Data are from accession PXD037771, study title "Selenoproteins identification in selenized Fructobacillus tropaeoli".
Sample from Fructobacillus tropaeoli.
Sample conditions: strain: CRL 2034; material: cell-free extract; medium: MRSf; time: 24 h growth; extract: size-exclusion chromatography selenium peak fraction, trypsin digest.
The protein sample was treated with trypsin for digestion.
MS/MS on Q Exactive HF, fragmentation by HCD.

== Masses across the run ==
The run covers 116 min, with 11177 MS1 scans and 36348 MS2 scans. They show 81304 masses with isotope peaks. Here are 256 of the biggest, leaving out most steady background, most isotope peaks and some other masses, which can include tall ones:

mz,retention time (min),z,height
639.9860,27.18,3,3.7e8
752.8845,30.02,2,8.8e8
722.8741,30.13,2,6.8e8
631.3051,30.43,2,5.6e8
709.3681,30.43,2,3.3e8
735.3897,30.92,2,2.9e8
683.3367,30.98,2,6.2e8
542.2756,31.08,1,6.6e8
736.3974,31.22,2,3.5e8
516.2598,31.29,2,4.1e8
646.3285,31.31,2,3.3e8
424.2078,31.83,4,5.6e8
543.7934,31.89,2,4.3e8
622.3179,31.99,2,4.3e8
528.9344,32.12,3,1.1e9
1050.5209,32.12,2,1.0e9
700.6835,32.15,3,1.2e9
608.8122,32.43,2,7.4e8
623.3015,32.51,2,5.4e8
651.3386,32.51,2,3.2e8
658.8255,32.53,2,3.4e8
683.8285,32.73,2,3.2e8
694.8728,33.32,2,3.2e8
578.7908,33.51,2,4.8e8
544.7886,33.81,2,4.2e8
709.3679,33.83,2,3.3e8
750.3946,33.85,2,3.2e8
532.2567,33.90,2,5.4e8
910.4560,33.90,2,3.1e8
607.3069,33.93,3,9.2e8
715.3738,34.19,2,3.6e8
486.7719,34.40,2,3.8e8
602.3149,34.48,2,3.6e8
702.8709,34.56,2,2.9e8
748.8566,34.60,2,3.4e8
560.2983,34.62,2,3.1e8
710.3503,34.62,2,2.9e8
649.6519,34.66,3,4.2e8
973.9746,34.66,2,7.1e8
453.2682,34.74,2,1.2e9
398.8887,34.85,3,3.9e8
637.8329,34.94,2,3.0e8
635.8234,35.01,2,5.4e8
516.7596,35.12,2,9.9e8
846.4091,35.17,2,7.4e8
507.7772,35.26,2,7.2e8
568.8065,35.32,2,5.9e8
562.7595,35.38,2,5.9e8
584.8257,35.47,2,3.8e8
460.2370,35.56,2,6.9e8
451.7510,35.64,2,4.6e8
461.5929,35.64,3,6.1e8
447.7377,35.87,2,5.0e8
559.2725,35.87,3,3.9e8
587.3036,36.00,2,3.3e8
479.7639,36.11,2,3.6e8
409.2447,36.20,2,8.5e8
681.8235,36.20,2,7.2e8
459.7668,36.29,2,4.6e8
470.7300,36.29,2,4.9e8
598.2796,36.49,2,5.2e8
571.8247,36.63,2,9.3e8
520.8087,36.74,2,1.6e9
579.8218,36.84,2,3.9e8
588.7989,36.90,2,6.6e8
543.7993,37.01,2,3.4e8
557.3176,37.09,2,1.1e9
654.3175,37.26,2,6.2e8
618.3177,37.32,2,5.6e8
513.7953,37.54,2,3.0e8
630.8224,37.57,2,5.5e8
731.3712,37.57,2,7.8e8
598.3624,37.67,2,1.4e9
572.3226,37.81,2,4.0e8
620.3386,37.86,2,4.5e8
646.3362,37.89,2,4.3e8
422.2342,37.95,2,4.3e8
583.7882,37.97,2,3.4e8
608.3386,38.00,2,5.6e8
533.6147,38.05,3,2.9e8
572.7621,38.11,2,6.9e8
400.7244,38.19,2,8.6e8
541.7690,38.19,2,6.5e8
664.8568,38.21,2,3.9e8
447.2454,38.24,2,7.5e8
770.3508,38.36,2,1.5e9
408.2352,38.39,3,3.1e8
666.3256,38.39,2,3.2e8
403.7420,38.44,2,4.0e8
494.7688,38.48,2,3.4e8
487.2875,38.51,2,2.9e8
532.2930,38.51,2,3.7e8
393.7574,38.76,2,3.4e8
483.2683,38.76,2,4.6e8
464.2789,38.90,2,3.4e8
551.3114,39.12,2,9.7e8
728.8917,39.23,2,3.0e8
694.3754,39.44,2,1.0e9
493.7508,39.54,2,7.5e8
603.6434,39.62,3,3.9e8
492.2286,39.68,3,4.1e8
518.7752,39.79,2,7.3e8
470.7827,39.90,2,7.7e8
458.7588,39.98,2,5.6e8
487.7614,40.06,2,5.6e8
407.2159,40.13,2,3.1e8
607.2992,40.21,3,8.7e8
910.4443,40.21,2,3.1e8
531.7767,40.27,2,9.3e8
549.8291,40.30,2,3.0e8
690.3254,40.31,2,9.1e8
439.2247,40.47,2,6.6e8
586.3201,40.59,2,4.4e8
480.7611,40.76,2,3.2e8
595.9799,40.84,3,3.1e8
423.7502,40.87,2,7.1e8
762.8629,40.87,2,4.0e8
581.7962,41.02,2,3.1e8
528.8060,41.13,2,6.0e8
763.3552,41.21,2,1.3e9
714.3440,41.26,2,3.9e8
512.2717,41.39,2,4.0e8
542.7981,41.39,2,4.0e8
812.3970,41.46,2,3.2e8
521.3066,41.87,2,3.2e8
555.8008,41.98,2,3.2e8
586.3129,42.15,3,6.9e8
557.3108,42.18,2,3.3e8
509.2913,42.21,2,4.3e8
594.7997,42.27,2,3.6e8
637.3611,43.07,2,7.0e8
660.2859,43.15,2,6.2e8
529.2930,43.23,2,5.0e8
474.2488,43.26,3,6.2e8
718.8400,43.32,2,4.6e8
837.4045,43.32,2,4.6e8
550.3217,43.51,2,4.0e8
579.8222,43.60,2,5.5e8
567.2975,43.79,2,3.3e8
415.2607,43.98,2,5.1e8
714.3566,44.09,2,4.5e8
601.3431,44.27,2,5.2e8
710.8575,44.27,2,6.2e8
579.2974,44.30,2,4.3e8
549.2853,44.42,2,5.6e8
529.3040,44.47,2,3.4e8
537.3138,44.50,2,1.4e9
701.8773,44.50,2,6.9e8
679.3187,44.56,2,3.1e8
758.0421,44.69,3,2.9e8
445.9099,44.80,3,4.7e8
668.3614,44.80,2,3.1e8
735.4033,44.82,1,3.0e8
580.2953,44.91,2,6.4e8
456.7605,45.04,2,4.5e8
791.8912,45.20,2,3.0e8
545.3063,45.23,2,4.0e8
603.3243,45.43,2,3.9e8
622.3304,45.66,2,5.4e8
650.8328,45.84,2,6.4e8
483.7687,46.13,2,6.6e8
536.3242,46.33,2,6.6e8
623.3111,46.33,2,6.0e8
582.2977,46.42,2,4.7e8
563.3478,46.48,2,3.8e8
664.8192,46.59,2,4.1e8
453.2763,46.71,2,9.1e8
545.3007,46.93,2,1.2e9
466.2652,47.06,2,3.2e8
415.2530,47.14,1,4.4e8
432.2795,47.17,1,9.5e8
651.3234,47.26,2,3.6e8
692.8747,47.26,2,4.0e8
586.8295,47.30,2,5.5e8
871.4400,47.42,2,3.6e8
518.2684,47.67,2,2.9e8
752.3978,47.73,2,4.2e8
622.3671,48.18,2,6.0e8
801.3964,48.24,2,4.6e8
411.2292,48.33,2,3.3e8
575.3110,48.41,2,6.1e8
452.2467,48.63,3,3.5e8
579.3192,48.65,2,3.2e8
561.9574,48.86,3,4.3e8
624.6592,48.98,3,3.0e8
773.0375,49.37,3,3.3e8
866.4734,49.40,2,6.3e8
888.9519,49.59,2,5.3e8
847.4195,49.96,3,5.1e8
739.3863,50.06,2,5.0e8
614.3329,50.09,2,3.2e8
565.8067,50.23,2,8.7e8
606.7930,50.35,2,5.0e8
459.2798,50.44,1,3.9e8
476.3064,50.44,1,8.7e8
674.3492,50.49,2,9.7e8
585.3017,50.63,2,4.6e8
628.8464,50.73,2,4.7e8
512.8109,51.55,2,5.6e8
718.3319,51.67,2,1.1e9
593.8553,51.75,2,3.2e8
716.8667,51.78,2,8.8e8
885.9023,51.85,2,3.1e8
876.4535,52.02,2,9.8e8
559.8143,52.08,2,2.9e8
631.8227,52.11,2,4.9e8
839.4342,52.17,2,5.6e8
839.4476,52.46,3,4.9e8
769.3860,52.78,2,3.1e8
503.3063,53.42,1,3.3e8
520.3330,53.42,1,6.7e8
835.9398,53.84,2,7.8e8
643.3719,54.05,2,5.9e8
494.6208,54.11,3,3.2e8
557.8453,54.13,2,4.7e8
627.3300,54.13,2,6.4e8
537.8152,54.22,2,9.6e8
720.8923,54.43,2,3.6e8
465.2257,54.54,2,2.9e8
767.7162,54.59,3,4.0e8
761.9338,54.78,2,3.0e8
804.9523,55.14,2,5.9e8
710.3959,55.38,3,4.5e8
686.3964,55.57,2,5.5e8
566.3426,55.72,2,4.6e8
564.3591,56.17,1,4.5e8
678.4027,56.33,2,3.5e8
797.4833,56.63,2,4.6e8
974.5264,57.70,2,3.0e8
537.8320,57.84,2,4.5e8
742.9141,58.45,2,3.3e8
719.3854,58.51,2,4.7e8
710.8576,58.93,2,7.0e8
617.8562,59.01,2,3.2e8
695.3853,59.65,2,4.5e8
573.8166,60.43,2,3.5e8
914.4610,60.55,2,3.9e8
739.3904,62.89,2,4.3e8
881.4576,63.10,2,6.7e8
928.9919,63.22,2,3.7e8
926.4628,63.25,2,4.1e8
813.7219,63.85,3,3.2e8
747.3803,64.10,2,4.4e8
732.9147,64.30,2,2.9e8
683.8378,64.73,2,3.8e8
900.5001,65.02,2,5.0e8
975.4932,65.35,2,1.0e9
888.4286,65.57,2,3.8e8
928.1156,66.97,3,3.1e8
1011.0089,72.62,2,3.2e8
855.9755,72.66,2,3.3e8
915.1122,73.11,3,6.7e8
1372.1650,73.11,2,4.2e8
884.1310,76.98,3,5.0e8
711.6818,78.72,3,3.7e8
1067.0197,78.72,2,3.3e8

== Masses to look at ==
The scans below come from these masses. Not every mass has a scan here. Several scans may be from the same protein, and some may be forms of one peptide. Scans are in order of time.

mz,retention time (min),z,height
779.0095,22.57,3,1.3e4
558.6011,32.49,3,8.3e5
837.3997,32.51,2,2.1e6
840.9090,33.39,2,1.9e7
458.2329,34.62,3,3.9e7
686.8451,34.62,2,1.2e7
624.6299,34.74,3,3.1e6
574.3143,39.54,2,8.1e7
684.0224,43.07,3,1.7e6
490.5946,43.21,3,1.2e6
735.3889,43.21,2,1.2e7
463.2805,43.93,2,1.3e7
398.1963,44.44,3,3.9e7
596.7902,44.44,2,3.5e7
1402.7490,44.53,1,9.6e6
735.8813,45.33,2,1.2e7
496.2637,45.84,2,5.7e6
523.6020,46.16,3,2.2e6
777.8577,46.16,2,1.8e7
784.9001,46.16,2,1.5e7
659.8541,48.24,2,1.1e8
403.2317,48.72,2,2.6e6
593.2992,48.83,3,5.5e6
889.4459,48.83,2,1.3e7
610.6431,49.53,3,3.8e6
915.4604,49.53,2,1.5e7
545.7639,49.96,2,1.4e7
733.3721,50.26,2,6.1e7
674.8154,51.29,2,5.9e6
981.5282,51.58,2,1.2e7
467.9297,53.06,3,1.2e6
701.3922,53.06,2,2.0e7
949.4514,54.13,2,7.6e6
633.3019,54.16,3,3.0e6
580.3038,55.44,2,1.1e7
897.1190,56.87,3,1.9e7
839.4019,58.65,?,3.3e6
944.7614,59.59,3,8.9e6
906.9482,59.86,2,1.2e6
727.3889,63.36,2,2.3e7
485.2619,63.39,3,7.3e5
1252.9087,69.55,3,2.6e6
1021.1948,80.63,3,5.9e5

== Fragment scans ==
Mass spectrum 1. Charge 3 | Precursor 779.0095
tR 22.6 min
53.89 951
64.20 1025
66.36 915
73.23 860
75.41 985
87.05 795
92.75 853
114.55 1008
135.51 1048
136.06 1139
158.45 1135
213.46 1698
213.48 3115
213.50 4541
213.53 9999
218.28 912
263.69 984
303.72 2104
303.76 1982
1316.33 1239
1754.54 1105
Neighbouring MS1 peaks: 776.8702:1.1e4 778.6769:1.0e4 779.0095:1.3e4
Identified fragments: none
Best candidate: not identified

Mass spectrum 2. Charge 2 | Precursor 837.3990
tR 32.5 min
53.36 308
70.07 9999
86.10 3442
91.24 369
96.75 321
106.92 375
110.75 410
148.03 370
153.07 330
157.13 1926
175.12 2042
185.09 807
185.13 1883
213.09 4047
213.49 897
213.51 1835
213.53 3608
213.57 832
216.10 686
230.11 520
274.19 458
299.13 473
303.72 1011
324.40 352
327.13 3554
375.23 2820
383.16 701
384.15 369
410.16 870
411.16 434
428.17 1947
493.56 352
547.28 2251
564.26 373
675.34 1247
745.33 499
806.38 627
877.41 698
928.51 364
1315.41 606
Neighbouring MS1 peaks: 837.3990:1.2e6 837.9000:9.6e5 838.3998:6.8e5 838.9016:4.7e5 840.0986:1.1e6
Identified fragments: Imm-P at 70.07, int PD at 213.09, int PDN at 327.13, Imm-L/I at 86.10, y(3) at 375.23, y(5) at 547.28, y(1) at 175.12, int PDNT at 428.17, a(2) at 157.13, b(2) at 185.13, y(6) at 675.34, int PD-CO at 185.09, y(8) at 877.41, int NT at 216.10, y(7) at 806.38, y(14) 2+ at 745.33, y(2) at 274.19
Best candidate: IAPDNTGQAMQGDTVR (confidence 0.99)
From: Ribonuclease R (rnr, A0ABN9YU02)

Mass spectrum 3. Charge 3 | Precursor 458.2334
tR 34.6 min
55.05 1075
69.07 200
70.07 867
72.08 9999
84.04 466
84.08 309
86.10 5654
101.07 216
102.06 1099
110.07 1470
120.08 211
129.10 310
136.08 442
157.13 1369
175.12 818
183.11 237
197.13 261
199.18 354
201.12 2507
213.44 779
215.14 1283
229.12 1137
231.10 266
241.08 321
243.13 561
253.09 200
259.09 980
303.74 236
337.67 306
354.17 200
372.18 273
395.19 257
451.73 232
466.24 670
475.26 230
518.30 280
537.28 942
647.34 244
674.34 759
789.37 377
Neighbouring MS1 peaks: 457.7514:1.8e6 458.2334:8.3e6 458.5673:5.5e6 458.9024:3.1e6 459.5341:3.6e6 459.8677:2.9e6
Identified fragments: Imm-V at 72.08, Imm-L/I at 86.10, a(2) at 201.12, Imm-H at 110.07, int EI-CO at 215.14, b(2) at 229.12, Imm-E at 102.06, int EE at 259.09, y(4) at 537.28, y(1) at 175.12, y(5) at 674.34, y(3) at 466.24, int EI at 243.13, Imm-E-H2O at 84.04, Imm-Y at 136.08, y(6) at 789.37, int EE-H2O at 241.08, y(5) 2+ at 337.67, int EEI at 372.18, int EE-CO at 231.10, y(6) 2+ at 395.19, y(7) 2+ at 451.73, Imm-Q at 101.07, int DH at 253.09, int EEI-H2O at 354.17
Best candidate: VEEIIDHAYQR (confidence 0.99)
From: Ribonuclease R (rnr, A0ABN9YU02)

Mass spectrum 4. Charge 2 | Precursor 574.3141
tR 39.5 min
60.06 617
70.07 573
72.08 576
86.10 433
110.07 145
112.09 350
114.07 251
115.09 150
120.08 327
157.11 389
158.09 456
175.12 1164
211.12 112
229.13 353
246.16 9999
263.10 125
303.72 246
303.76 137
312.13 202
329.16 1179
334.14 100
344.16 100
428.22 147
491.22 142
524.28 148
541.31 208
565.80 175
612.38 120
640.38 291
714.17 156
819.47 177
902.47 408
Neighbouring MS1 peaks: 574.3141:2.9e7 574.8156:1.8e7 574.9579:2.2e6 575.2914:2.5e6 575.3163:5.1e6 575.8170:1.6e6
Identified fragments: y(2) at 246.16, b(3) at 329.16, y(1) at 175.12, Imm-V at 72.08, y(1)-NH3 at 158.09, Imm-L/I at 86.10, b(8) at 902.47, y(1)-H2O at 157.11, y(2)-NH3 at 229.13, Imm-R-NH3 at 112.09, Imm-F at 120.08, b(6) at 640.38, b(5) at 541.31, b(3)-NH3 at 312.13, y(7) at 819.47, parent-NH3 2+ at 565.80, b(5)-NH3 at 524.28, b(4) at 428.22, y(4)-NH3 at 491.22, int FD at 263.10, a(6) at 612.38, y(3)-NH3 at 344.16
Best candidate: RGDVIVFDAR (confidence 0.99)
From: Signal peptidase I (sip3, A0A3F3H534)

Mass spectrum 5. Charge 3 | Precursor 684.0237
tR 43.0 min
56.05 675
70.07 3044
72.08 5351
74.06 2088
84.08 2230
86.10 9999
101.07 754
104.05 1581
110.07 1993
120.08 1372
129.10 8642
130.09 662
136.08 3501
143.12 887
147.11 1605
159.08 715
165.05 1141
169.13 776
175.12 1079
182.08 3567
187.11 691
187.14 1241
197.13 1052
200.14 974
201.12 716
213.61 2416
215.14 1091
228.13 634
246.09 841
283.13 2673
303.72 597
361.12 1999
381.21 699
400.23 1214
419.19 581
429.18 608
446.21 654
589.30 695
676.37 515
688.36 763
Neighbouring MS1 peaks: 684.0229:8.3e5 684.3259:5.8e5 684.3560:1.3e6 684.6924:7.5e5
Identified fragments: Imm-L/I at 86.10, Imm-V at 72.08, Imm-K-NH3 at 84.08, Imm-H at 110.07, y(1) at 175.12, b(2) at 200.14, y(6) at 688.36, Imm-Q at 101.07, y(5) at 589.30
Best candidate: AKDGLELHDGQVVVAEVDR (confidence 0.50)
From: Ribonuclease R (rnr, A0ABN9YU02), if the peptide is right

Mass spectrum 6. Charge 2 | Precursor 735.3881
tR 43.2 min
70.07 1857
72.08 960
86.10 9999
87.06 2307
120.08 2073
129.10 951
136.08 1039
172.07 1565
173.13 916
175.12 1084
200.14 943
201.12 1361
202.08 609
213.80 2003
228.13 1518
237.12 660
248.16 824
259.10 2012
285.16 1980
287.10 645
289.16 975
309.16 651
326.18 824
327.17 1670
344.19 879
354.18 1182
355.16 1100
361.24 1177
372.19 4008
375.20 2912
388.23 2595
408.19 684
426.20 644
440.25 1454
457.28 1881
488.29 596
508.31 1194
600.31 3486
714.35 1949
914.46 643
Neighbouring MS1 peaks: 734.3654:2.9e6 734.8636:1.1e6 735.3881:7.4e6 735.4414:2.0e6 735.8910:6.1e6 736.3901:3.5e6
Identified fragments: Imm-L/I at 86.10, b(4) at 372.19, y(5) at 600.31, y(3) at 388.23, Imm-N at 87.06, int SNG at 259.10, int NGI at 285.16, y(6) at 714.35, Imm-P at 70.07, int NG at 172.07, int LN at 228.13, b(2) at 201.12, b(4)-H2O at 354.18, b(4)-NH3 at 355.16, y(1) at 175.12, y(2) at 289.16, Imm-V at 72.08, int LN-CO at 200.14, a(2) at 173.13, a(4) at 344.19, int NPDV at 426.20, y(8) at 914.46, int SN at 202.08
Best candidate: LSNGIASLNPDVNR (confidence 0.99)
From: Ribonuclease R (rnr, A0ABN9YU02)

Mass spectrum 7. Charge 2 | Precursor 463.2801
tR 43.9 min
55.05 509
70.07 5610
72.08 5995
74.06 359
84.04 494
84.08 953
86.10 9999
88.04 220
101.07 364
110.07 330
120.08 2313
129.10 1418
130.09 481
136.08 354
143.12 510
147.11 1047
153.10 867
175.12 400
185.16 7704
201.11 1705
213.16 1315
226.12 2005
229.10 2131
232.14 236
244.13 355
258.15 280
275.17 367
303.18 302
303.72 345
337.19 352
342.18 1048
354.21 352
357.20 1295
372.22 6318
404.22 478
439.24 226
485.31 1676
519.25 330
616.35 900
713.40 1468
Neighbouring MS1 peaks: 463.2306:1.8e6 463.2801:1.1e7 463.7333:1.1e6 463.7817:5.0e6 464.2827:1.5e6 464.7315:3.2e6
Identified fragments: Imm-L/I at 86.10, a(2) at 185.16, y(3) at 372.22, Imm-V at 72.08, Imm-P at 70.07, int PM at 229.10, int PQ at 226.12, int PM-CO at 201.11, y(4) at 485.31, y(6) at 713.40, y(1)-H2O at 129.10, b(2) at 213.16, y(6) 2+ at 357.20, int IPM at 342.18, y(1) at 147.11, Imm-K-NH3 at 84.08, y(5) at 616.35, Imm-Q-NH3 at 84.04, y(1)-NH3 at 130.09, y(2) at 275.17, Imm-Q at 101.07, y(3)-H2O at 354.21, y(2)-NH3 at 258.15, int PMLP at 439.24
Best candidate: VIPMLPQK (confidence 0.99)
From: Ribonuclease R (rnr, A0ABN9YU02)

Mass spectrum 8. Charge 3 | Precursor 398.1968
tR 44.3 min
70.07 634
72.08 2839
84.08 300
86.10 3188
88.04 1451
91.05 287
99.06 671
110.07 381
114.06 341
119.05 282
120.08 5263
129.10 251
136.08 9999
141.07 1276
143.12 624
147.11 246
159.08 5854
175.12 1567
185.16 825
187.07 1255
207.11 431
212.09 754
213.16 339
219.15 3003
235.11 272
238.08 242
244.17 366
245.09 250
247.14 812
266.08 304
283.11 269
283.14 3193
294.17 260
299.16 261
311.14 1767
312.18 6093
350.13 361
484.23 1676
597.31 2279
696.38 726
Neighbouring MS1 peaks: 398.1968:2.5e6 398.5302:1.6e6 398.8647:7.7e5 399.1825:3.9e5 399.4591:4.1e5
Identified fragments: Imm-Y at 136.08, y(2) at 312.18, a(2) at 159.08, Imm-F at 120.08, int YF-CO at 283.14, Imm-L/I at 86.10, int FV-CO at 219.15, Imm-V at 72.08, y(5) at 597.31, int YF at 311.14, y(4) at 484.23, y(1) at 175.12, a(1) at 88.04, b(2) at 187.07, int VL-CO at 185.16, int FV at 247.14, y(6) at 696.38, int AY-CO at 207.11, Imm-H at 110.07, b(3) at 350.13, int VL at 213.16, int AY at 235.11, y(5) 2+ at 299.16, y(2)-H2O at 294.17
Best candidate: DAYFVLGDHR (confidence 0.99)
From: Signal peptidase I (sip3, A0A3F3H534)

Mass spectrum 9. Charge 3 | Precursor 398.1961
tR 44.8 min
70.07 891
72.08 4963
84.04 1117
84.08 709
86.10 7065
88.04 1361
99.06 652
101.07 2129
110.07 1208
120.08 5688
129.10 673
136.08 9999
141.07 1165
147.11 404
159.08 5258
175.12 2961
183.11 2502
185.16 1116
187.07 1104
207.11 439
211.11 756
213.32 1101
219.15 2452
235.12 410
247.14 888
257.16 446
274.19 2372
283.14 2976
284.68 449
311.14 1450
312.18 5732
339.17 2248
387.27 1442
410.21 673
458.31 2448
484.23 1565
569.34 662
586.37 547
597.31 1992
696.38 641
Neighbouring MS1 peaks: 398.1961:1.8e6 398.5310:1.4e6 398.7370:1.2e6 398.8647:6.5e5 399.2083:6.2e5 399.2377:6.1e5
The same precursor as scan 8 and at about the same time. Recurring here: scan 8's b(2), y(1), y(2), y(4), y(5) and y(6).
Identified fragments: Imm-Y at 136.08, Imm-L/I at 86.10, y(2) at 312.18, Imm-F at 120.08, a(2) at 159.08, Imm-V at 72.08, int YF-CO at 283.14, y(1) at 175.12, int FV-CO at 219.15, y(5) at 597.31, y(4) at 484.23, int YF at 311.14, a(1) at 88.04, Imm-H at 110.07, b(2) at 187.07, int FV at 247.14, int YFV at 410.21, y(6) at 696.38
Best candidate: DAYFVLGDHR (confidence 0.99)
From: Signal peptidase I (sip3, A0A3F3H534)

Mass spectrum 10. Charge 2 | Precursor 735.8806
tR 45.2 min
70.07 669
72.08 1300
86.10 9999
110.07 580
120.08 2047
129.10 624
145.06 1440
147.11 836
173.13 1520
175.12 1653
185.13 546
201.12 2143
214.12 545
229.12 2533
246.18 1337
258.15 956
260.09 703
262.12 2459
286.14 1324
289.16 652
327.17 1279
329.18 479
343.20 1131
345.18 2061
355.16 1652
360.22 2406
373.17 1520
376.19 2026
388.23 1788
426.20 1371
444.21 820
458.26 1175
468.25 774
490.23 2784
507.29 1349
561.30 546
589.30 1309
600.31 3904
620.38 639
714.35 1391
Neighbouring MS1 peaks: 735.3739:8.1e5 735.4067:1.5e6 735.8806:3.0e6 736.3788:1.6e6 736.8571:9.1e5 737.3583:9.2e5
Relative to scan 6, the neutral mass is about 0.98 Da heavier. The peaks in common include that scan's b(2), y(1), y(2), y(3), y(5) and y(6). Shifted by that mass: that scan's b(4) to 373.17.
Identified fragments: Imm-L/I at 86.10, y(5) at 600.31, b(2) at 201.12, a(4) at 345.18, y(3) at 388.23, y(1) at 175.12, b(4)-H2O at 355.16, a(2) at 173.13, b(4) at 373.17, y(6) at 714.35, int NPDV at 426.20, int N(deam)GI at 286.14, Imm-V at 72.08, b(5)-H2O at 468.25, int SN(deam)G at 260.09, Imm-P at 70.07, y(2) at 289.16, int IA at 185.13, int VN at 214.12, int GIAS at 329.18
Best candidate: LSN(deam)GIASLNPDVNR (confidence 0.95)
From: Ribonuclease R (rnr, A0ABN9YU02)

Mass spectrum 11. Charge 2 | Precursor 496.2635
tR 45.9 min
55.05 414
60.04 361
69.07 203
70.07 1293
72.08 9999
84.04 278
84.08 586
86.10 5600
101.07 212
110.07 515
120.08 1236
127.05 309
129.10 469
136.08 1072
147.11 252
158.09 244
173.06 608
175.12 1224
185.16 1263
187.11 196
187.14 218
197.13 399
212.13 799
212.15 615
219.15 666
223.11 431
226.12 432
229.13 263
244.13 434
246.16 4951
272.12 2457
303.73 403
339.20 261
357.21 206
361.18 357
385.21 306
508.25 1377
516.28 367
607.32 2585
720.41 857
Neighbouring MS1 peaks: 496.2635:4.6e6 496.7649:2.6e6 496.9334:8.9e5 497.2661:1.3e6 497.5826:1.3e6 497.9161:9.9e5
Relative to scan 4, the neutral mass is about 156.10 Da lighter. The peaks in common include scan 4's y(1) and y(2). Shifted by that mass: that scan's b(3) to 173.06 (b(2) here), b(4) to 272.12 (b(3) here), b(5) to 385.21 (b(4) here).
Identified fragments: Imm-V at 72.08, Imm-L/I at 86.10, y(2) at 246.16, y(5) at 607.32, b(3) at 272.12, y(4) at 508.25, Imm-F at 120.08, y(1) at 175.12, y(6) at 720.41, b(2) at 173.06, a(3) at 244.13, y(3) at 361.18, b(4) at 385.21, y(2)-NH3 at 229.13, y(1)-NH3 at 158.09, a(4) at 357.21
Best candidate: GDVIVFDAR (confidence 0.99)
From: Signal peptidase I (sip3, A0A3F3H534)

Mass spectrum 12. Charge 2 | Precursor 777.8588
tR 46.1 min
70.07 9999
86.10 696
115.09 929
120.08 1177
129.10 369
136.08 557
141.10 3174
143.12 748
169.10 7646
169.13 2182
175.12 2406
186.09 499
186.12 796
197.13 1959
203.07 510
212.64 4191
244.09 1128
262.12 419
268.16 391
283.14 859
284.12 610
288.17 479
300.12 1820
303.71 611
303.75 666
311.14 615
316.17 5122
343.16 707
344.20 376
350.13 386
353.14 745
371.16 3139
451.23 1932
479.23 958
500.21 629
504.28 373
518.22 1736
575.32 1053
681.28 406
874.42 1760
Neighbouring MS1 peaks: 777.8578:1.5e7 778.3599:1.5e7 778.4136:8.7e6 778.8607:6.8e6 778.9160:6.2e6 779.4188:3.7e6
Identified fragments: none
Best candidate: no peptide assigned

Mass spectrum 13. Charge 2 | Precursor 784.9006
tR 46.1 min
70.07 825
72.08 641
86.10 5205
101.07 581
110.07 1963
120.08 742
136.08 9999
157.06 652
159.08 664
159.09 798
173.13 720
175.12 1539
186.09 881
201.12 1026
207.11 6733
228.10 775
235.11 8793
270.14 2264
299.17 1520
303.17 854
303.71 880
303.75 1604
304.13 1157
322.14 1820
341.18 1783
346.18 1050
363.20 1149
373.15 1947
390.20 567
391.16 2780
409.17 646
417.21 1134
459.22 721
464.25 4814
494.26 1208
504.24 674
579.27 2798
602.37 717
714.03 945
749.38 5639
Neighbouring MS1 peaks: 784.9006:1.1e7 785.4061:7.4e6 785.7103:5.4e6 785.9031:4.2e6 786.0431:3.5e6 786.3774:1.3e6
Identified fragments: Imm-Y at 136.08, b(2) at 235.11, a(2) at 207.11, y(7) at 749.38, Imm-L/I at 86.10, y(4) at 464.25, b(4)-H2O at 391.16, b(3) at 322.14, y(1) at 175.12, int LGQ at 299.17, b(3)-H2O at 304.13, y(3) at 363.20, int SL at 201.12, int GQ at 186.09, int SL-CO at 173.13, b(5)-H2O at 504.24, int AS at 159.08, b(4) at 409.17, Imm-Q at 101.07
Best candidate: YASSLGQIGIDTSTR (confidence 0.99)
From: Ribonuclease R (rnr, A0ABN9YU02)

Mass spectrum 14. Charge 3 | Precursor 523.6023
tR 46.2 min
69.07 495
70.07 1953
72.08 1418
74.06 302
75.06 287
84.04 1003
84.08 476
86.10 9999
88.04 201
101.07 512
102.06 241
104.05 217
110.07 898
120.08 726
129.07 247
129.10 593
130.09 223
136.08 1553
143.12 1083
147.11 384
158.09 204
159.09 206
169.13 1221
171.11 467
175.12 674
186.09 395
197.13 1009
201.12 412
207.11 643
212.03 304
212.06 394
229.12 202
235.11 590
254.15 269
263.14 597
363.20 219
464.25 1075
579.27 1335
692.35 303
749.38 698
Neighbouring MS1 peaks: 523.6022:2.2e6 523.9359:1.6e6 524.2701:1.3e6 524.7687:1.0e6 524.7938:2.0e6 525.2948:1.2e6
The same neutral mass as scan 13, in a different charge state and at about the same time. Recurring here: scan 13's b(2), y(1), y(3), y(4) and y(7).
Identified fragments: Imm-L/I at 86.10, Imm-Y at 136.08, b(6) at 579.27, int LG-CO at 143.12, y(4) at 464.25, Imm-Q-NH3 at 84.04, y(7) at 749.38, y(1) at 175.12, a(2) at 207.11, b(2) at 235.11, Imm-Q at 101.07, int LG at 171.11, int SL at 201.12, int GQ at 186.09, y(6) at 692.35, Imm-T at 74.06, y(3) at 363.20, y(1)-NH3 at 158.09, int ID at 229.12, Imm-D at 88.04
Best candidate: YASSLGQIGIDTSTR (confidence 0.99)
From: Ribonuclease R (rnr, A0ABN9YU02)

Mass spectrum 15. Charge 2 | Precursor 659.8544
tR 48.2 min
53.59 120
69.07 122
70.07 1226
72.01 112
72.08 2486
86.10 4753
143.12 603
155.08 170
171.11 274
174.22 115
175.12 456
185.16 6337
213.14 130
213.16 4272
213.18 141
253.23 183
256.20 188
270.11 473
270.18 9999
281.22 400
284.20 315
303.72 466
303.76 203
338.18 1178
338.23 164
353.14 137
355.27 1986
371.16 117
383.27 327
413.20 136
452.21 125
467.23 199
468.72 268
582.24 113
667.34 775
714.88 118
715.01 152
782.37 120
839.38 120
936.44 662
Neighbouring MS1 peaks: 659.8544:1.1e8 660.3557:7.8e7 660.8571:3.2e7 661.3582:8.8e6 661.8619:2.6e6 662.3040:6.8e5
Identified fragments: b(3) at 270.18, a(2) at 185.16, Imm-L/I at 86.10, b(2) at 213.16, Imm-V at 72.08, a(4) at 355.27, Imm-P at 70.07, y(2) at 338.18, y(5) at 667.34, y(8) at 936.44, int IG-CO at 143.12, y(1) at 175.12, b(4) at 383.27, int IGL at 284.20, int IG at 171.11, y(8) 2+ at 468.72, y(3) at 467.23, int PG at 155.08, y(6) at 782.37, int PGDT at 371.16
Best candidate: VIGLPGDTVEYR (confidence 0.99)
From: Signal peptidase I (sip3, A0A3F3H534)

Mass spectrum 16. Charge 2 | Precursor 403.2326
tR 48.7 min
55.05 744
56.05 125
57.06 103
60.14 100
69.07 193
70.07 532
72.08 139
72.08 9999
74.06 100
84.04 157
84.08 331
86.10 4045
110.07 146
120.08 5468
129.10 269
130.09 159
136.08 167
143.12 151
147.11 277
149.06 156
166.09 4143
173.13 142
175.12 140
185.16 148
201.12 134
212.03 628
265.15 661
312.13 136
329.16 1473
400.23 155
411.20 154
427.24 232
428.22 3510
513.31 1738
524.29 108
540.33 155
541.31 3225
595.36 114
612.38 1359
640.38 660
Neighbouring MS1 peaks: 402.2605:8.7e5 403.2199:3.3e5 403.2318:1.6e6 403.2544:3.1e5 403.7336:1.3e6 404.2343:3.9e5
Relative to scan 4, this peptide measures about 342.16 Da lighter. Recurring here: that scan's b(3), b(4), b(5) and b(6).
Identified fragments: Imm-V at 72.08, Imm-F at 120.08, y(1) at 166.09, Imm-L/I at 86.10, b(4) at 428.22, b(5) at 541.31, a(5) at 513.31, b(3) at 329.16, a(6) at 612.38, y(2) at 265.15, b(6) at 640.38, a(4) at 400.23, b(4)-NH3 at 411.20, b(3)-NH3 at 312.13
Best candidate: RGDVIVF (confidence 0.90)
From: Signal peptidase I (sip3, A0A3F3H534)

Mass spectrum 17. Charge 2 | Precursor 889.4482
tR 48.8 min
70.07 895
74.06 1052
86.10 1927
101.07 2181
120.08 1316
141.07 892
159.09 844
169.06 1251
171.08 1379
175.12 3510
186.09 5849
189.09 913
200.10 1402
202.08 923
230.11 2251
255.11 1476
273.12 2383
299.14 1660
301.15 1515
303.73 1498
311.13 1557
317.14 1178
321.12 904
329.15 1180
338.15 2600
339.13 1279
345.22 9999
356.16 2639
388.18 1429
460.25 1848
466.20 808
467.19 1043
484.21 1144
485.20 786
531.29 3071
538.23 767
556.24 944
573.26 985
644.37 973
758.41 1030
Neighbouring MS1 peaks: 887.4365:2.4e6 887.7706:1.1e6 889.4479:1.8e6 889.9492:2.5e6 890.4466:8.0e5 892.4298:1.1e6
Identified fragments: y(3) at 345.22, b(2) at 186.09, y(1) at 175.12, y(5) at 531.29, b(4)-H2O at 356.16, b(3) at 273.12, int TQ at 230.11, Imm-Q at 101.07, Imm-L/I at 86.10, y(4) at 460.25, int STQ-H2O at 299.14, int TQA at 301.15, b(3)-H2O at 255.11, int STQA at 388.18, int QA at 200.10, int ST-H2O at 171.08, Imm-F at 120.08, b(2)-NH3 at 169.06, int STQ at 317.14, b(5)-H2O at 484.21, Imm-T at 74.06, y(7) at 758.41, b(6) at 573.26, y(6) at 644.37, b(6)-NH3 at 556.24, int NS at 202.08, int ST at 189.09, b(5)-NH3 at 485.20
Best candidate: ANSTQAFTAQNLADGLR (confidence 0.99)
From: Ribonuclease R (rnr, A0ABN9YU02)

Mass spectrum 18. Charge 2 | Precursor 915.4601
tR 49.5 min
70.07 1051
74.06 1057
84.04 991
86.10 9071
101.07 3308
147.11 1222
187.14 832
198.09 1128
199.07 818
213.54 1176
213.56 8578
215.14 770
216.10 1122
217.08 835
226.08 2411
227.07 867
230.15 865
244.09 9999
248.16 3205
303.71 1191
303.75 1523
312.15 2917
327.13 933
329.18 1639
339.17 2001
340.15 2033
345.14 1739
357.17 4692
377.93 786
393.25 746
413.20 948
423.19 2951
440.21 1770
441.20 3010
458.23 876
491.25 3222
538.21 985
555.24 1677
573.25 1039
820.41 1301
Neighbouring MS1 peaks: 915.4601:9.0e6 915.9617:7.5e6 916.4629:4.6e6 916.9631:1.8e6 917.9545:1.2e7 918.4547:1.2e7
Identified fragments: b(2) at 244.09, Imm-L/I at 86.10, b(3) at 357.17, a(1) at 101.07, y(5) at 491.25, y(2) at 248.16, b(4)-NH3 at 441.20, b(2)-H2O at 226.08, b(3)-NH3 at 340.15, b(3)-H2O at 339.17, b(4)-H2O at 440.21, int TDQ at 345.14, b(5)-H2O at 555.24, a(3) at 329.18, y(8) at 820.41, y(1) at 147.11, a(2) at 216.10, Imm-T at 74.06, Imm-P at 70.07, b(5) at 573.25, Imm-Q-NH3 at 84.04, int TDQ-H2O at 327.13, b(4) at 458.23, b(2)-NH3 at 227.07, y(2)-H2O at 230.15, int TD at 217.08, int IT-CO at 187.14, int TD-H2O at 199.07, int IT at 215.14
Best candidate: QDITDQPLVTIDGADTK (confidence 0.99)
From: Ribonuclease R (rnr, A0ABN9YU02)

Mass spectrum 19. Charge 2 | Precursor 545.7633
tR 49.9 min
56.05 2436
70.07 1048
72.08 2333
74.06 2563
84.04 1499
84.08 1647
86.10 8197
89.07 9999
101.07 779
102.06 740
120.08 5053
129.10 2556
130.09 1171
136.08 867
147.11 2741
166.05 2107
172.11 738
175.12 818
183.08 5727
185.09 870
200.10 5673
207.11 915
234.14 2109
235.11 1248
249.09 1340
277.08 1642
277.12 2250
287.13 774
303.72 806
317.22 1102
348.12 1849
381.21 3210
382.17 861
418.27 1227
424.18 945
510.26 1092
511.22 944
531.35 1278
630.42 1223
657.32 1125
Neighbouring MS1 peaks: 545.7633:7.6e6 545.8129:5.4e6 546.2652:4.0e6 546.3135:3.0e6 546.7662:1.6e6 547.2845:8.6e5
Identified fragments: b(2)-NH3 at 183.08, b(2) at 200.10, Imm-F at 120.08, y(3) at 381.21, y(1) at 147.11, y(1)-H2O at 129.10, y(2) at 234.14, Imm-K-NH3 at 84.08, Imm-E-H2O at 84.04, y(1)-NH3 at 130.09, y(5) at 657.32, y(4) at 510.26, int FFE at 424.18, int SFFE at 511.22, int SFF at 382.17, Imm-Q at 101.07, b(3) at 287.13, Imm-E at 102.06, a(2) at 172.11
Best candidate: AQSFFEFSK (confidence 0.99)
From: Ribonuclease R (rnr, A0ABN9YU02)
Probably mixed in: M(ox)EALVLTGLK (2+), giving b(2) at 277.08, y(3) at 317.22, b(3) at 348.12, y(4) at 418.27, y(5) at 531.35, y(6) at 630.42

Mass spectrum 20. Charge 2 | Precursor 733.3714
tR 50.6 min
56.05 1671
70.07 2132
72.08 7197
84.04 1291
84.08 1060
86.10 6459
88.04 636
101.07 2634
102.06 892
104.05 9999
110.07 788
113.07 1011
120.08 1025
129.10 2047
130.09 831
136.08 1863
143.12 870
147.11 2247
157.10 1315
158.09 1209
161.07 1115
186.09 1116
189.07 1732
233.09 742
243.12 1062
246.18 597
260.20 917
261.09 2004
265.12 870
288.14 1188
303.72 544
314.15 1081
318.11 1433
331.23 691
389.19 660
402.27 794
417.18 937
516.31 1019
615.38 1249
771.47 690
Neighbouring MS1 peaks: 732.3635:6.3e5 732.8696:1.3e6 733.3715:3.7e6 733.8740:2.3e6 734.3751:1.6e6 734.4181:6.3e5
Identified fragments: Imm-M at 104.05, Imm-V at 72.08, Imm-L/I at 86.10, y(1) at 147.11, a(2) at 129.10, int ME at 261.09, Imm-Y at 136.08, int GM at 189.07, int GME at 318.11, b(2) at 157.10, Imm-E-H2O at 84.04, y(6) at 615.38, int NA-CO at 158.09, b(3) at 288.14, int NA at 186.09, int GM-CO at 161.07, Imm-K-NH3 at 84.08, y(5) at 516.31, b(4) at 417.18, y(2) at 260.20, Imm-E at 102.06, y(1)-NH3 at 130.09, y(4) at 402.27, int ME-CO at 233.09, y(3) at 331.23, y(8) at 771.47, a(4) at 389.19, Imm-D at 88.04
Best candidate: VGMEYDGVVNAALK (confidence 0.99)
From: Ribonuclease R (rnr, A0ABN9YU02)

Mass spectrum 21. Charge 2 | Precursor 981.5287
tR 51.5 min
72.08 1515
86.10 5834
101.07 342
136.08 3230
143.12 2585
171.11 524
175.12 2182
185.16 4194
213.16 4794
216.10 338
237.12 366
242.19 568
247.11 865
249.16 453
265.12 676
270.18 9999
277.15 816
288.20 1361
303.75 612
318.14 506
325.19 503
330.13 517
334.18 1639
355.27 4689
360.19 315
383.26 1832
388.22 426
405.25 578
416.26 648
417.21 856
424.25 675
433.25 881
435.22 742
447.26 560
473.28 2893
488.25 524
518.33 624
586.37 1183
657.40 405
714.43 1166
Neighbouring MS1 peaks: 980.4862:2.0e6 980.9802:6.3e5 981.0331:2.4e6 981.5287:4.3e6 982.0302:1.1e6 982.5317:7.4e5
Identified fragments: b(3) at 270.18, Imm-L/I at 86.10, b(2) at 213.16, a(4) at 355.27, a(2) at 185.16, Imm-Y at 136.08, y(4) at 473.28, int GI-CO at 143.12, y(1) at 175.12, b(4) at 383.26, int GIY at 334.18, Imm-V at 72.08, y(2) at 288.20, y(5) at 586.37, y(7) at 714.43, int VGIY at 433.25, int YT-H2O at 247.11, int IY at 277.15, int GIYT at 435.22, int YT at 265.12, y(3) at 416.26, a(3) at 242.19, int GI at 171.11, int IY-CO at 249.16, y(6) at 657.40, int YT-CO at 237.12, Imm-Q at 101.07, int SQ at 216.10
Best candidate: LVGIYTAGSQQEGALGQIR at M+1 (confidence 0.99)
From: Ribonuclease R (rnr, A0ABN9YU02)

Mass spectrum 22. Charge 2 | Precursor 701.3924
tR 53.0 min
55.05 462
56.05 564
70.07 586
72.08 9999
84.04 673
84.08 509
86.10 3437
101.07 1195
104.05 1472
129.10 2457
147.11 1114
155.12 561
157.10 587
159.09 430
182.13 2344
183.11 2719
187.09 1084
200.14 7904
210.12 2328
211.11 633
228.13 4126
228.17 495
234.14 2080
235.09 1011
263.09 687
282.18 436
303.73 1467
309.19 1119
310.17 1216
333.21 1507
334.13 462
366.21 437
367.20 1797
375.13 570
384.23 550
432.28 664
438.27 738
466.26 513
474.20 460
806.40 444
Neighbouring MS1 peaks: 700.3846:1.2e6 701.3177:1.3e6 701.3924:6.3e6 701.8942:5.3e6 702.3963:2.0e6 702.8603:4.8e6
Identified fragments: Imm-V at 72.08, a(2) at 200.14, b(2) at 228.13, Imm-L/I at 86.10, y(1)-H2O at 129.10, b(2)-H2O at 210.12, y(2) at 234.14, b(4)-NH3 at 367.20, y(3) at 333.21, Imm-M at 104.05, b(3)-NH3 at 310.17, a(1) at 101.07, b(3)-H2O at 309.19, y(1) at 147.11, Imm-Q-NH3 at 84.04, y(4) at 432.28, b(2)-NH3 at 211.11, int VG at 157.10, int DQM at 375.13, b(4) at 384.23, b(5)-NH3 at 466.26, Imm-K-NH3 at 84.08, int DQMV at 474.20, y(7) at 806.40, b(4)-H2O at 366.21
Best candidate: QVVGVLDQMVVSK (confidence 0.99)
From: Ribonuclease R (rnr, A0ABN9YU02)

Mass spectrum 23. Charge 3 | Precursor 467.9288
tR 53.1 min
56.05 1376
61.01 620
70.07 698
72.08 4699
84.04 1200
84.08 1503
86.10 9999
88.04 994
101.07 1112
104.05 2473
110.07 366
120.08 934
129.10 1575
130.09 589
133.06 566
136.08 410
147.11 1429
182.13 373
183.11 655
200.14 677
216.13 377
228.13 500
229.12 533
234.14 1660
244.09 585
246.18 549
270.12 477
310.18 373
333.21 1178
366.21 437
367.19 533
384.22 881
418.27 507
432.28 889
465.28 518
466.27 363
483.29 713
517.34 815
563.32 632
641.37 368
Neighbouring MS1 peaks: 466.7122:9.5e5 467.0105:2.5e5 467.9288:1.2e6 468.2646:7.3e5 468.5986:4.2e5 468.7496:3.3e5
The same neutral mass as scan 22, in a different charge state and at about the same time. The peaks in common include scan 22's b(2), b(4), y(1), y(2), y(3) and y(4).
Identified fragments: Imm-L/I at 86.10, Imm-V at 72.08, Imm-M at 104.05, y(2) at 234.14, y(1)-H2O at 129.10, Imm-K-NH3 at 84.08, y(1) at 147.11, Imm-Q-NH3 at 84.04, y(3) at 333.21, a(1) at 101.07, Imm-D at 88.04, y(4) at 432.28, b(4) at 384.22, b(5) at 483.29, a(2) at 200.14, y(5) at 563.32, y(1)-NH3 at 130.09, int DQ at 244.09, b(4)-NH3 at 367.19, int LD at 229.12, b(5)-H2O at 465.28, b(2) at 228.13, b(4)-H2O at 366.21, y(2)-H2O at 216.13, b(3)-NH3 at 310.18, b(5)-NH3 at 466.27
Best candidate: QVVGVLDQMVVSK (confidence 0.99)
From: Ribonuclease R (rnr, A0ABN9YU02)

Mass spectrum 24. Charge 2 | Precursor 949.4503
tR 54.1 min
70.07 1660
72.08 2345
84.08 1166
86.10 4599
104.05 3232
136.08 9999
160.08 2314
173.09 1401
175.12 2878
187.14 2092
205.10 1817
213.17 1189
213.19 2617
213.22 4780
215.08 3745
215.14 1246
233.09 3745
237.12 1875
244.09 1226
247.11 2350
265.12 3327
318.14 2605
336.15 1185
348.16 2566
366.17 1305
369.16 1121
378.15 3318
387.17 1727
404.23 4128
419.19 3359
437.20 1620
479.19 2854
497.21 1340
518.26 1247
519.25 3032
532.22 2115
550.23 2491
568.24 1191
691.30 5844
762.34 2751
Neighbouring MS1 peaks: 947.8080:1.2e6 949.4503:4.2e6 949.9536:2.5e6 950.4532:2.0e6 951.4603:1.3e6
Identified fragments: Imm-Y at 136.08, y(6) at 691.30, Imm-L/I at 86.10, y(3) at 404.23, b(2)-H2O at 215.08, b(2) at 233.09, int TY at 265.12, b(3)-H2O at 378.15, Imm-M at 104.05, y(4) at 519.25, y(1) at 175.12, b(4)-H2O at 479.19, y(7) at 762.34, int YTA-H2O at 318.14, int TYT-H2O at 348.16, b(5)-H2O at 550.23, int TY-H2O at 247.11, Imm-V at 72.08, int TY-CO at 237.12, a(2) at 205.10, int TYTA at 437.20, int TA at 173.09, b(4) at 497.21, int TYT at 366.17, int NE at 244.09, b(5) at 568.24, int YTA at 336.15
Best candidate: MTYTAVNEILAGDDQTR (confidence 0.99)
From: Ribonuclease R (rnr, A0ABN9YU02)

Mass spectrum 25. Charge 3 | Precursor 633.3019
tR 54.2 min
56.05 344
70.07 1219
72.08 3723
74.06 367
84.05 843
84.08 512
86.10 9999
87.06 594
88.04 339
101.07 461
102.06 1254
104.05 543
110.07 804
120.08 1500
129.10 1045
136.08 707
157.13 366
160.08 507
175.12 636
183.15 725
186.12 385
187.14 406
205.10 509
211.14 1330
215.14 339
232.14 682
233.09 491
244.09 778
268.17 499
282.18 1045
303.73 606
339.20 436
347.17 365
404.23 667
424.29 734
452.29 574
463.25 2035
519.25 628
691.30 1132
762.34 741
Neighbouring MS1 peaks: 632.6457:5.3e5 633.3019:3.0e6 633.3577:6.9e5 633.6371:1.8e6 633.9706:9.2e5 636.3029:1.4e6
The same neutral mass as scan 24, in a different charge state and at about the same time. Recurring here: that scan's b(2), y(1), y(3), y(4), y(6) and y(7).
Identified fragments: Imm-L/I at 86.10, Imm-V at 72.08, Imm-E at 102.06, y(6) at 691.30, Imm-E-H2O at 84.05, int NE at 244.09, y(7) at 762.34, Imm-Y at 136.08, y(3) at 404.23, y(1) at 175.12, y(4) at 519.25, Imm-N at 87.06, Imm-M at 104.05, a(2) at 205.10, b(2) at 233.09, Imm-Q at 101.07, Imm-T at 74.06, Imm-D at 88.04
Best candidate: MTYTAVNEILAGDDQTR (confidence 0.90)
From: Ribonuclease R (rnr, A0ABN9YU02)

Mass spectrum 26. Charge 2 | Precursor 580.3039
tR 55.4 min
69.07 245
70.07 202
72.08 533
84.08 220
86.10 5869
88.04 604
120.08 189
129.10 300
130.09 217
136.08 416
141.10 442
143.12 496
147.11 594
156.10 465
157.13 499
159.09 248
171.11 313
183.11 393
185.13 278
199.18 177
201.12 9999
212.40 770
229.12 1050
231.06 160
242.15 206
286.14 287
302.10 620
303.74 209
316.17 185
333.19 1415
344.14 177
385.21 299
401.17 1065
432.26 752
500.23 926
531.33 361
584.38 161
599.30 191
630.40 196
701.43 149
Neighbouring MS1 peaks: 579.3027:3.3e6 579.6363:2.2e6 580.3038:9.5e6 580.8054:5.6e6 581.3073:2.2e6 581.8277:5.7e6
Identified fragments: a(2) at 201.12, Imm-L/I at 86.10, y(2) at 333.19, int DDAV at 401.17, b(2) at 229.12, y(3) at 432.26, int DDA at 302.10, a(1) at 88.04, y(1) at 147.11, Imm-V at 72.08, int AV-CO at 143.12, y(4) at 531.33, int AV at 171.11, y(1)-H2O at 129.10, int DAVV at 385.21, Imm-W at 159.09, Imm-K-NH3 at 84.08, y(1)-NH3 at 130.09, y(5) at 630.40, y(2)-NH3 at 316.17, b(3) at 344.14, int DD at 231.06, y(6) at 701.43
Best candidate: DIDDAVVVWK (confidence 0.99)
From: Ribonuclease R (rnr, A0ABN9YU02)

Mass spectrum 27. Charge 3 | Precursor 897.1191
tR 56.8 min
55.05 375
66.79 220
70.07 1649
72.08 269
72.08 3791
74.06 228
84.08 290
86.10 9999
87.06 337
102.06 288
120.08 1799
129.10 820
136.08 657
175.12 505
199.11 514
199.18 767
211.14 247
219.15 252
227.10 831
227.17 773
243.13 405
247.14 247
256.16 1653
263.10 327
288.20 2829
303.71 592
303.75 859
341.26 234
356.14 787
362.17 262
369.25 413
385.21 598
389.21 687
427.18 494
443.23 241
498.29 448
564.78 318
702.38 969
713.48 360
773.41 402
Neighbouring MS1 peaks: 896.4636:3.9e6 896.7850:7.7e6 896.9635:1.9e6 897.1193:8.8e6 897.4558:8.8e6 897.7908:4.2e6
Identified fragments: Imm-L/I at 86.10, Imm-V at 72.08, y(2) at 288.20, Imm-F at 120.08, Imm-P at 70.07, y(6) at 702.38, int PE at 227.10, int PEE at 356.14, int LL at 227.17, int LL-CO at 199.18, int PT at 199.11, y(1) at 175.12, int PEEA at 427.18, y(7) at 773.41, Imm-N at 87.06, int DF at 263.10, y(10) 2+ at 564.78, Imm-K-NH3 at 84.08, Imm-E at 102.06, int VDF at 362.17, int FV-CO at 219.15, int FV at 247.14, b(4) at 443.23, Imm-T at 74.06
Best candidate: ANKEESTVDFVLLNPEEAPTTDIR at M+1 (confidence 0.60)
From: Ribonuclease R (rnr, A0ABN9YU02), if the peptide is right

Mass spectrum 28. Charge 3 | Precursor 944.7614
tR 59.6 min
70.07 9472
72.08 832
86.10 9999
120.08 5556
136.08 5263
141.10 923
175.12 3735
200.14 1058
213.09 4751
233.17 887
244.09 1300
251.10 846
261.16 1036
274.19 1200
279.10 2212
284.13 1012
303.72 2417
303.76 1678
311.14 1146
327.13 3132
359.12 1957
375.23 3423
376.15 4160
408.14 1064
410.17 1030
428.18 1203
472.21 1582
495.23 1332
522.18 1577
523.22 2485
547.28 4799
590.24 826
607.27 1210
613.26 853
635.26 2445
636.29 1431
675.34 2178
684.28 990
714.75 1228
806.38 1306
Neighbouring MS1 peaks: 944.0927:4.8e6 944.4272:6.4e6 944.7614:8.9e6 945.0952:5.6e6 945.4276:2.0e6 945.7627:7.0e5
Identified fragments: Imm-L/I at 86.10, Imm-P at 70.07, Imm-F at 120.08, Imm-Y at 136.08, y(5) at 547.28, int PD at 213.09, int PDY at 376.15, y(1) at 175.12, y(3) at 375.23, int PDN at 327.13, int PDYF at 523.22, b(5) at 635.26, b(2) at 279.10, y(6) at 675.34, int DEN at 359.12, int DENL at 472.21, b(4) at 522.18, y(7) at 806.38, int EN at 244.09, a(5) at 607.27, int PDNT at 428.18, y(2) at 274.19, int YF at 311.14, b(3) at 408.14, int FI at 261.16, int APD at 284.13, int FI-CO at 233.17, int PDNTGQ at 613.26, a(2) at 251.10, Imm-V at 72.08
Best candidate: YDENLPDYFIAPDNTGQAMQGDTVR at M+2 (confidence 0.90)
From: Ribonuclease R (rnr, A0ABN9YU02)

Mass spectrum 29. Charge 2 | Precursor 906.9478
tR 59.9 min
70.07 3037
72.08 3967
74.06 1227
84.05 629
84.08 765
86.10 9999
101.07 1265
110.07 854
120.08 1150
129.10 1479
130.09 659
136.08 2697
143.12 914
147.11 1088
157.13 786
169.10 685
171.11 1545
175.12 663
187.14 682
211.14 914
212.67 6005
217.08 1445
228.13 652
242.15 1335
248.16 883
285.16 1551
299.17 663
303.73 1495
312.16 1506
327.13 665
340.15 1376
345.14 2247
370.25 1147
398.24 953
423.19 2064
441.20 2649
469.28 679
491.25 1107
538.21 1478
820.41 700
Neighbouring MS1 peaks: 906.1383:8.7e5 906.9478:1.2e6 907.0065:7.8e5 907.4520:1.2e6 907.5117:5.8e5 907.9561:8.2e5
Relative to scan 18, this peptide measures about 17.02 Da lighter. Shared peaks include scan 18's y(1), y(2), y(5) and y(8). Moved by the same mass: scan 18's b(3) to 340.15, b(4) to 441.20.
Identified fragments: Imm-L/I at 86.10, Imm-V at 72.08, Imm-P at 70.07, b(4) at 441.20, int TDQ at 345.14, b(4)-H2O at 423.19, a(3) at 312.16, y(1)-H2O at 129.10, b(5)-H2O at 538.21, int TD at 217.08, b(3) at 340.15, Imm-Q at 101.07, Imm-T at 74.06, y(5) at 491.25, y(1) at 147.11, int PL at 211.14, y(2) at 248.16, Imm-K-NH3 at 84.08, y(8) at 820.41, int TDQ-H2O at 327.13, y(1)-NH3 at 130.09, a(1) at 84.05
Best candidate: (pyro)-QDITDQPLVTIDGADTK (confidence 0.90)
From: Ribonuclease R (rnr, A0ABN9YU02)

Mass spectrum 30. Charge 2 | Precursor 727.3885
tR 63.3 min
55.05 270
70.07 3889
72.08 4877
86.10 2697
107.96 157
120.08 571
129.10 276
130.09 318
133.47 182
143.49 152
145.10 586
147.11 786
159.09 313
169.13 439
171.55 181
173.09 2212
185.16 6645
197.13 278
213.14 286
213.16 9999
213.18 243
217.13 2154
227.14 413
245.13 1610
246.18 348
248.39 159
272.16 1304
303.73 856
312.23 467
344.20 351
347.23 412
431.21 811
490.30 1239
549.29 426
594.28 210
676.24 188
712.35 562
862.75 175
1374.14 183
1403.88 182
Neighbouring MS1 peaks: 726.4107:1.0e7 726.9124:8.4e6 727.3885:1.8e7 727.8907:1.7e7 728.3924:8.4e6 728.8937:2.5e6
Identified fragments: b(2) at 213.16, a(2) at 185.16, Imm-V at 72.08, Imm-P at 70.07, Imm-L/I at 86.10, int PF-CO at 217.13, int PF at 245.13, int PFW at 431.21, y(1) at 147.11, Imm-F at 120.08, y(6) at 712.35, b(3) at 312.23, int VP-CO at 169.13, y(5) at 549.29, y(3) at 347.23, int VPF at 344.20, y(2) at 246.18, y(1)-NH3 at 130.09, Imm-W at 159.09, int VP at 197.13, y(1)-H2O at 129.10
Best candidate: VIVPFWYSDTVK (confidence 0.99)
From: Signal peptidase I (sip3, A0A3F3H534)

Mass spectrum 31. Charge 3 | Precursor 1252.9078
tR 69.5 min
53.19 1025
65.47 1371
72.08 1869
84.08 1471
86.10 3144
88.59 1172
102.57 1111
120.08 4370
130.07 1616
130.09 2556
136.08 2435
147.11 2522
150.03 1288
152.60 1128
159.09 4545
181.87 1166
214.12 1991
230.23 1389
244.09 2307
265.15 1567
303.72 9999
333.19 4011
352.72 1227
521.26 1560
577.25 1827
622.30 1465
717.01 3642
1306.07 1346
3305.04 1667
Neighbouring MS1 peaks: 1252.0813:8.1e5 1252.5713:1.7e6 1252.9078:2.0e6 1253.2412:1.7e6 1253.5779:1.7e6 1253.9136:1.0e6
Identified fragments: Imm-W at 159.09, Imm-F at 120.08, y(2) at 333.19, Imm-L/I at 86.10, y(1)-NH3 at 130.09, y(1) at 147.11, int NE at 244.09, b(2) at 214.12, Imm-V at 72.08, y(4) at 521.26, Imm-K-NH3 at 84.08, y(5) at 622.30
Best candidate: VNESFISSDEQQTGTEASFGSTWSLGTLSSTGMWK at M+1 (confidence 0.60)
From: Signal peptidase I (sip3, A0A3F3H534), if the peptide is right

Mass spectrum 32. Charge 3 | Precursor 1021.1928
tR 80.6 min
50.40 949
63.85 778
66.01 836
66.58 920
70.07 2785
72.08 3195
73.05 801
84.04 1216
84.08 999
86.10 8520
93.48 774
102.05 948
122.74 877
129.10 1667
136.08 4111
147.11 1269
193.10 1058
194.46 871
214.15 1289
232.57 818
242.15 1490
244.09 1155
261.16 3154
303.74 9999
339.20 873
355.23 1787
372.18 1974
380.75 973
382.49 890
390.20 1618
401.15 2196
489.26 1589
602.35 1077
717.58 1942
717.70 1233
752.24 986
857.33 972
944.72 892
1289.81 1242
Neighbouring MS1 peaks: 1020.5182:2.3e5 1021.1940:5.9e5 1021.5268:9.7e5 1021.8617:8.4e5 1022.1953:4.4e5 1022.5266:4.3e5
Identified fragments: Imm-L/I at 86.10, Imm-Y at 136.08, Imm-V at 72.08, y(2) at 261.16, Imm-P at 70.07, int PGMD at 401.15, y(3)-H2O at 372.18, b(3) at 355.23, y(1)-H2O at 129.10, y(3) at 390.20, y(4) at 489.26, b(2) at 242.15, a(2) at 214.15, y(1) at 147.11, Imm-E-H2O at 84.04, int EN at 244.09, y(5) at 602.35, Imm-K-NH3 at 84.08, Imm-E at 102.05
Best candidate: QLLVSVTQILGYENEPGMDIMQIVENK (confidence 0.90)
From: Ribonuclease R (rnr, A0ABN9YU02)

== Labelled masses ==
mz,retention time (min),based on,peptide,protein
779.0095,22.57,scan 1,unassigned,-
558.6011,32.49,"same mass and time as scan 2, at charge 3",IAPDNTGQAMQGDTVR,rnr
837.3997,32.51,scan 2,IAPDNTGQAMQGDTVR,rnr
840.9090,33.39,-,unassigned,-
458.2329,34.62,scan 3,VEEIIDHAYQR,rnr
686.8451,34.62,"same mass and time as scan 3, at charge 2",VEEIIDHAYQR,rnr
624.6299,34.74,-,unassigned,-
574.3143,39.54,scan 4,RGDVIVFDAR,sip3
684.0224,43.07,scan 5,AKDGLELHDGQVVVAEVDR (only a guess),"rnr, if the peptide is right"
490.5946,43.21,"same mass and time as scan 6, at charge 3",LSNGIASLNPDVNR,rnr
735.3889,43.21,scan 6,LSNGIASLNPDVNR,rnr
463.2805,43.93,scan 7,VIPMLPQK,rnr
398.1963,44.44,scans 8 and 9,DAYFVLGDHR,sip3
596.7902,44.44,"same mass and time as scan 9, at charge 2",DAYFVLGDHR,sip3
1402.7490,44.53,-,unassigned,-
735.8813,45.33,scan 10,LSN(deam)GIASLNPDVNR,rnr
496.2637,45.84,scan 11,GDVIVFDAR,sip3
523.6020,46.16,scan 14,YASSLGQIGIDTSTR,rnr
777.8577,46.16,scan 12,unassigned,-
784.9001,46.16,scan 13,YASSLGQIGIDTSTR,rnr
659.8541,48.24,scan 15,VIGLPGDTVEYR,sip3
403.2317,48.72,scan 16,RGDVIVF,sip3
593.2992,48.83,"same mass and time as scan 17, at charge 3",ANSTQAFTAQNLADGLR,rnr
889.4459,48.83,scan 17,ANSTQAFTAQNLADGLR,rnr
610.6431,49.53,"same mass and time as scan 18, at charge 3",QDITDQPLVTIDGADTK,rnr
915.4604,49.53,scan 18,QDITDQPLVTIDGADTK,rnr
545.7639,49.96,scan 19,AQSFFEFSK,rnr
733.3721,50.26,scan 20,VGMEYDGVVNAALK,rnr
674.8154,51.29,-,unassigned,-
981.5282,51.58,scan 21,LVGIYTAGSQQEGALGQIR at M+1,rnr
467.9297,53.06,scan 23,QVVGVLDQMVVSK,rnr
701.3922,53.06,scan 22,QVVGVLDQMVVSK,rnr
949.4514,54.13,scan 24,MTYTAVNEILAGDDQTR,rnr
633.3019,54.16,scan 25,MTYTAVNEILAGDDQTR,rnr
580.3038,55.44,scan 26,DIDDAVVVWK,rnr
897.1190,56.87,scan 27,ANKEESTVDFVLLNPEEAPTTDIR at M+1 (uncertain),"rnr, if the peptide is right"
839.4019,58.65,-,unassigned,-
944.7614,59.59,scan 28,YDENLPDYFIAPDNTGQAMQGDTVR at M+2,rnr
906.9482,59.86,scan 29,(pyro)-QDITDQPLVTIDGADTK,rnr
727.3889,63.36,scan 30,VIVPFWYSDTVK,sip3
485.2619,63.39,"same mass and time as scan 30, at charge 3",VIVPFWYSDTVK,sip3
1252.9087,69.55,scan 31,VNESFISSDEQQTGTEASFGSTWSLGTLSSTGMWK at M+1 (uncertain),"sip3, if the peptide is right"
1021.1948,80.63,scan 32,QLLVSVTQILGYENEPGMDIMQIVENK,rnr

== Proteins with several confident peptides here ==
- Scans 2, 3, 6, 7, 10, 13, 14, 17, 18, 19, 20, 21, 22, 23, 24, 25, 26, 28, 29 and 32: 15 peptides of Ribonuclease R (rnr, A0ABN9YU02). These scans cover residues 16-32, 41-53, 87-111, 129-158, 201-227, 257-283, 325-346, 377-393, 490-498, 595-609 and 633-646 of its 831 residues. Scans 5 and 27 may belong here too.
- Scans 4, 8, 9, 11, 15, 16 and 30: 6 peptides of Signal peptidase I (sip3, A0A3F3H534). These scans cover residues 62-71, 88-99, 156-165 and 186-197 of its 211 residues. Scan 31 may belong here too.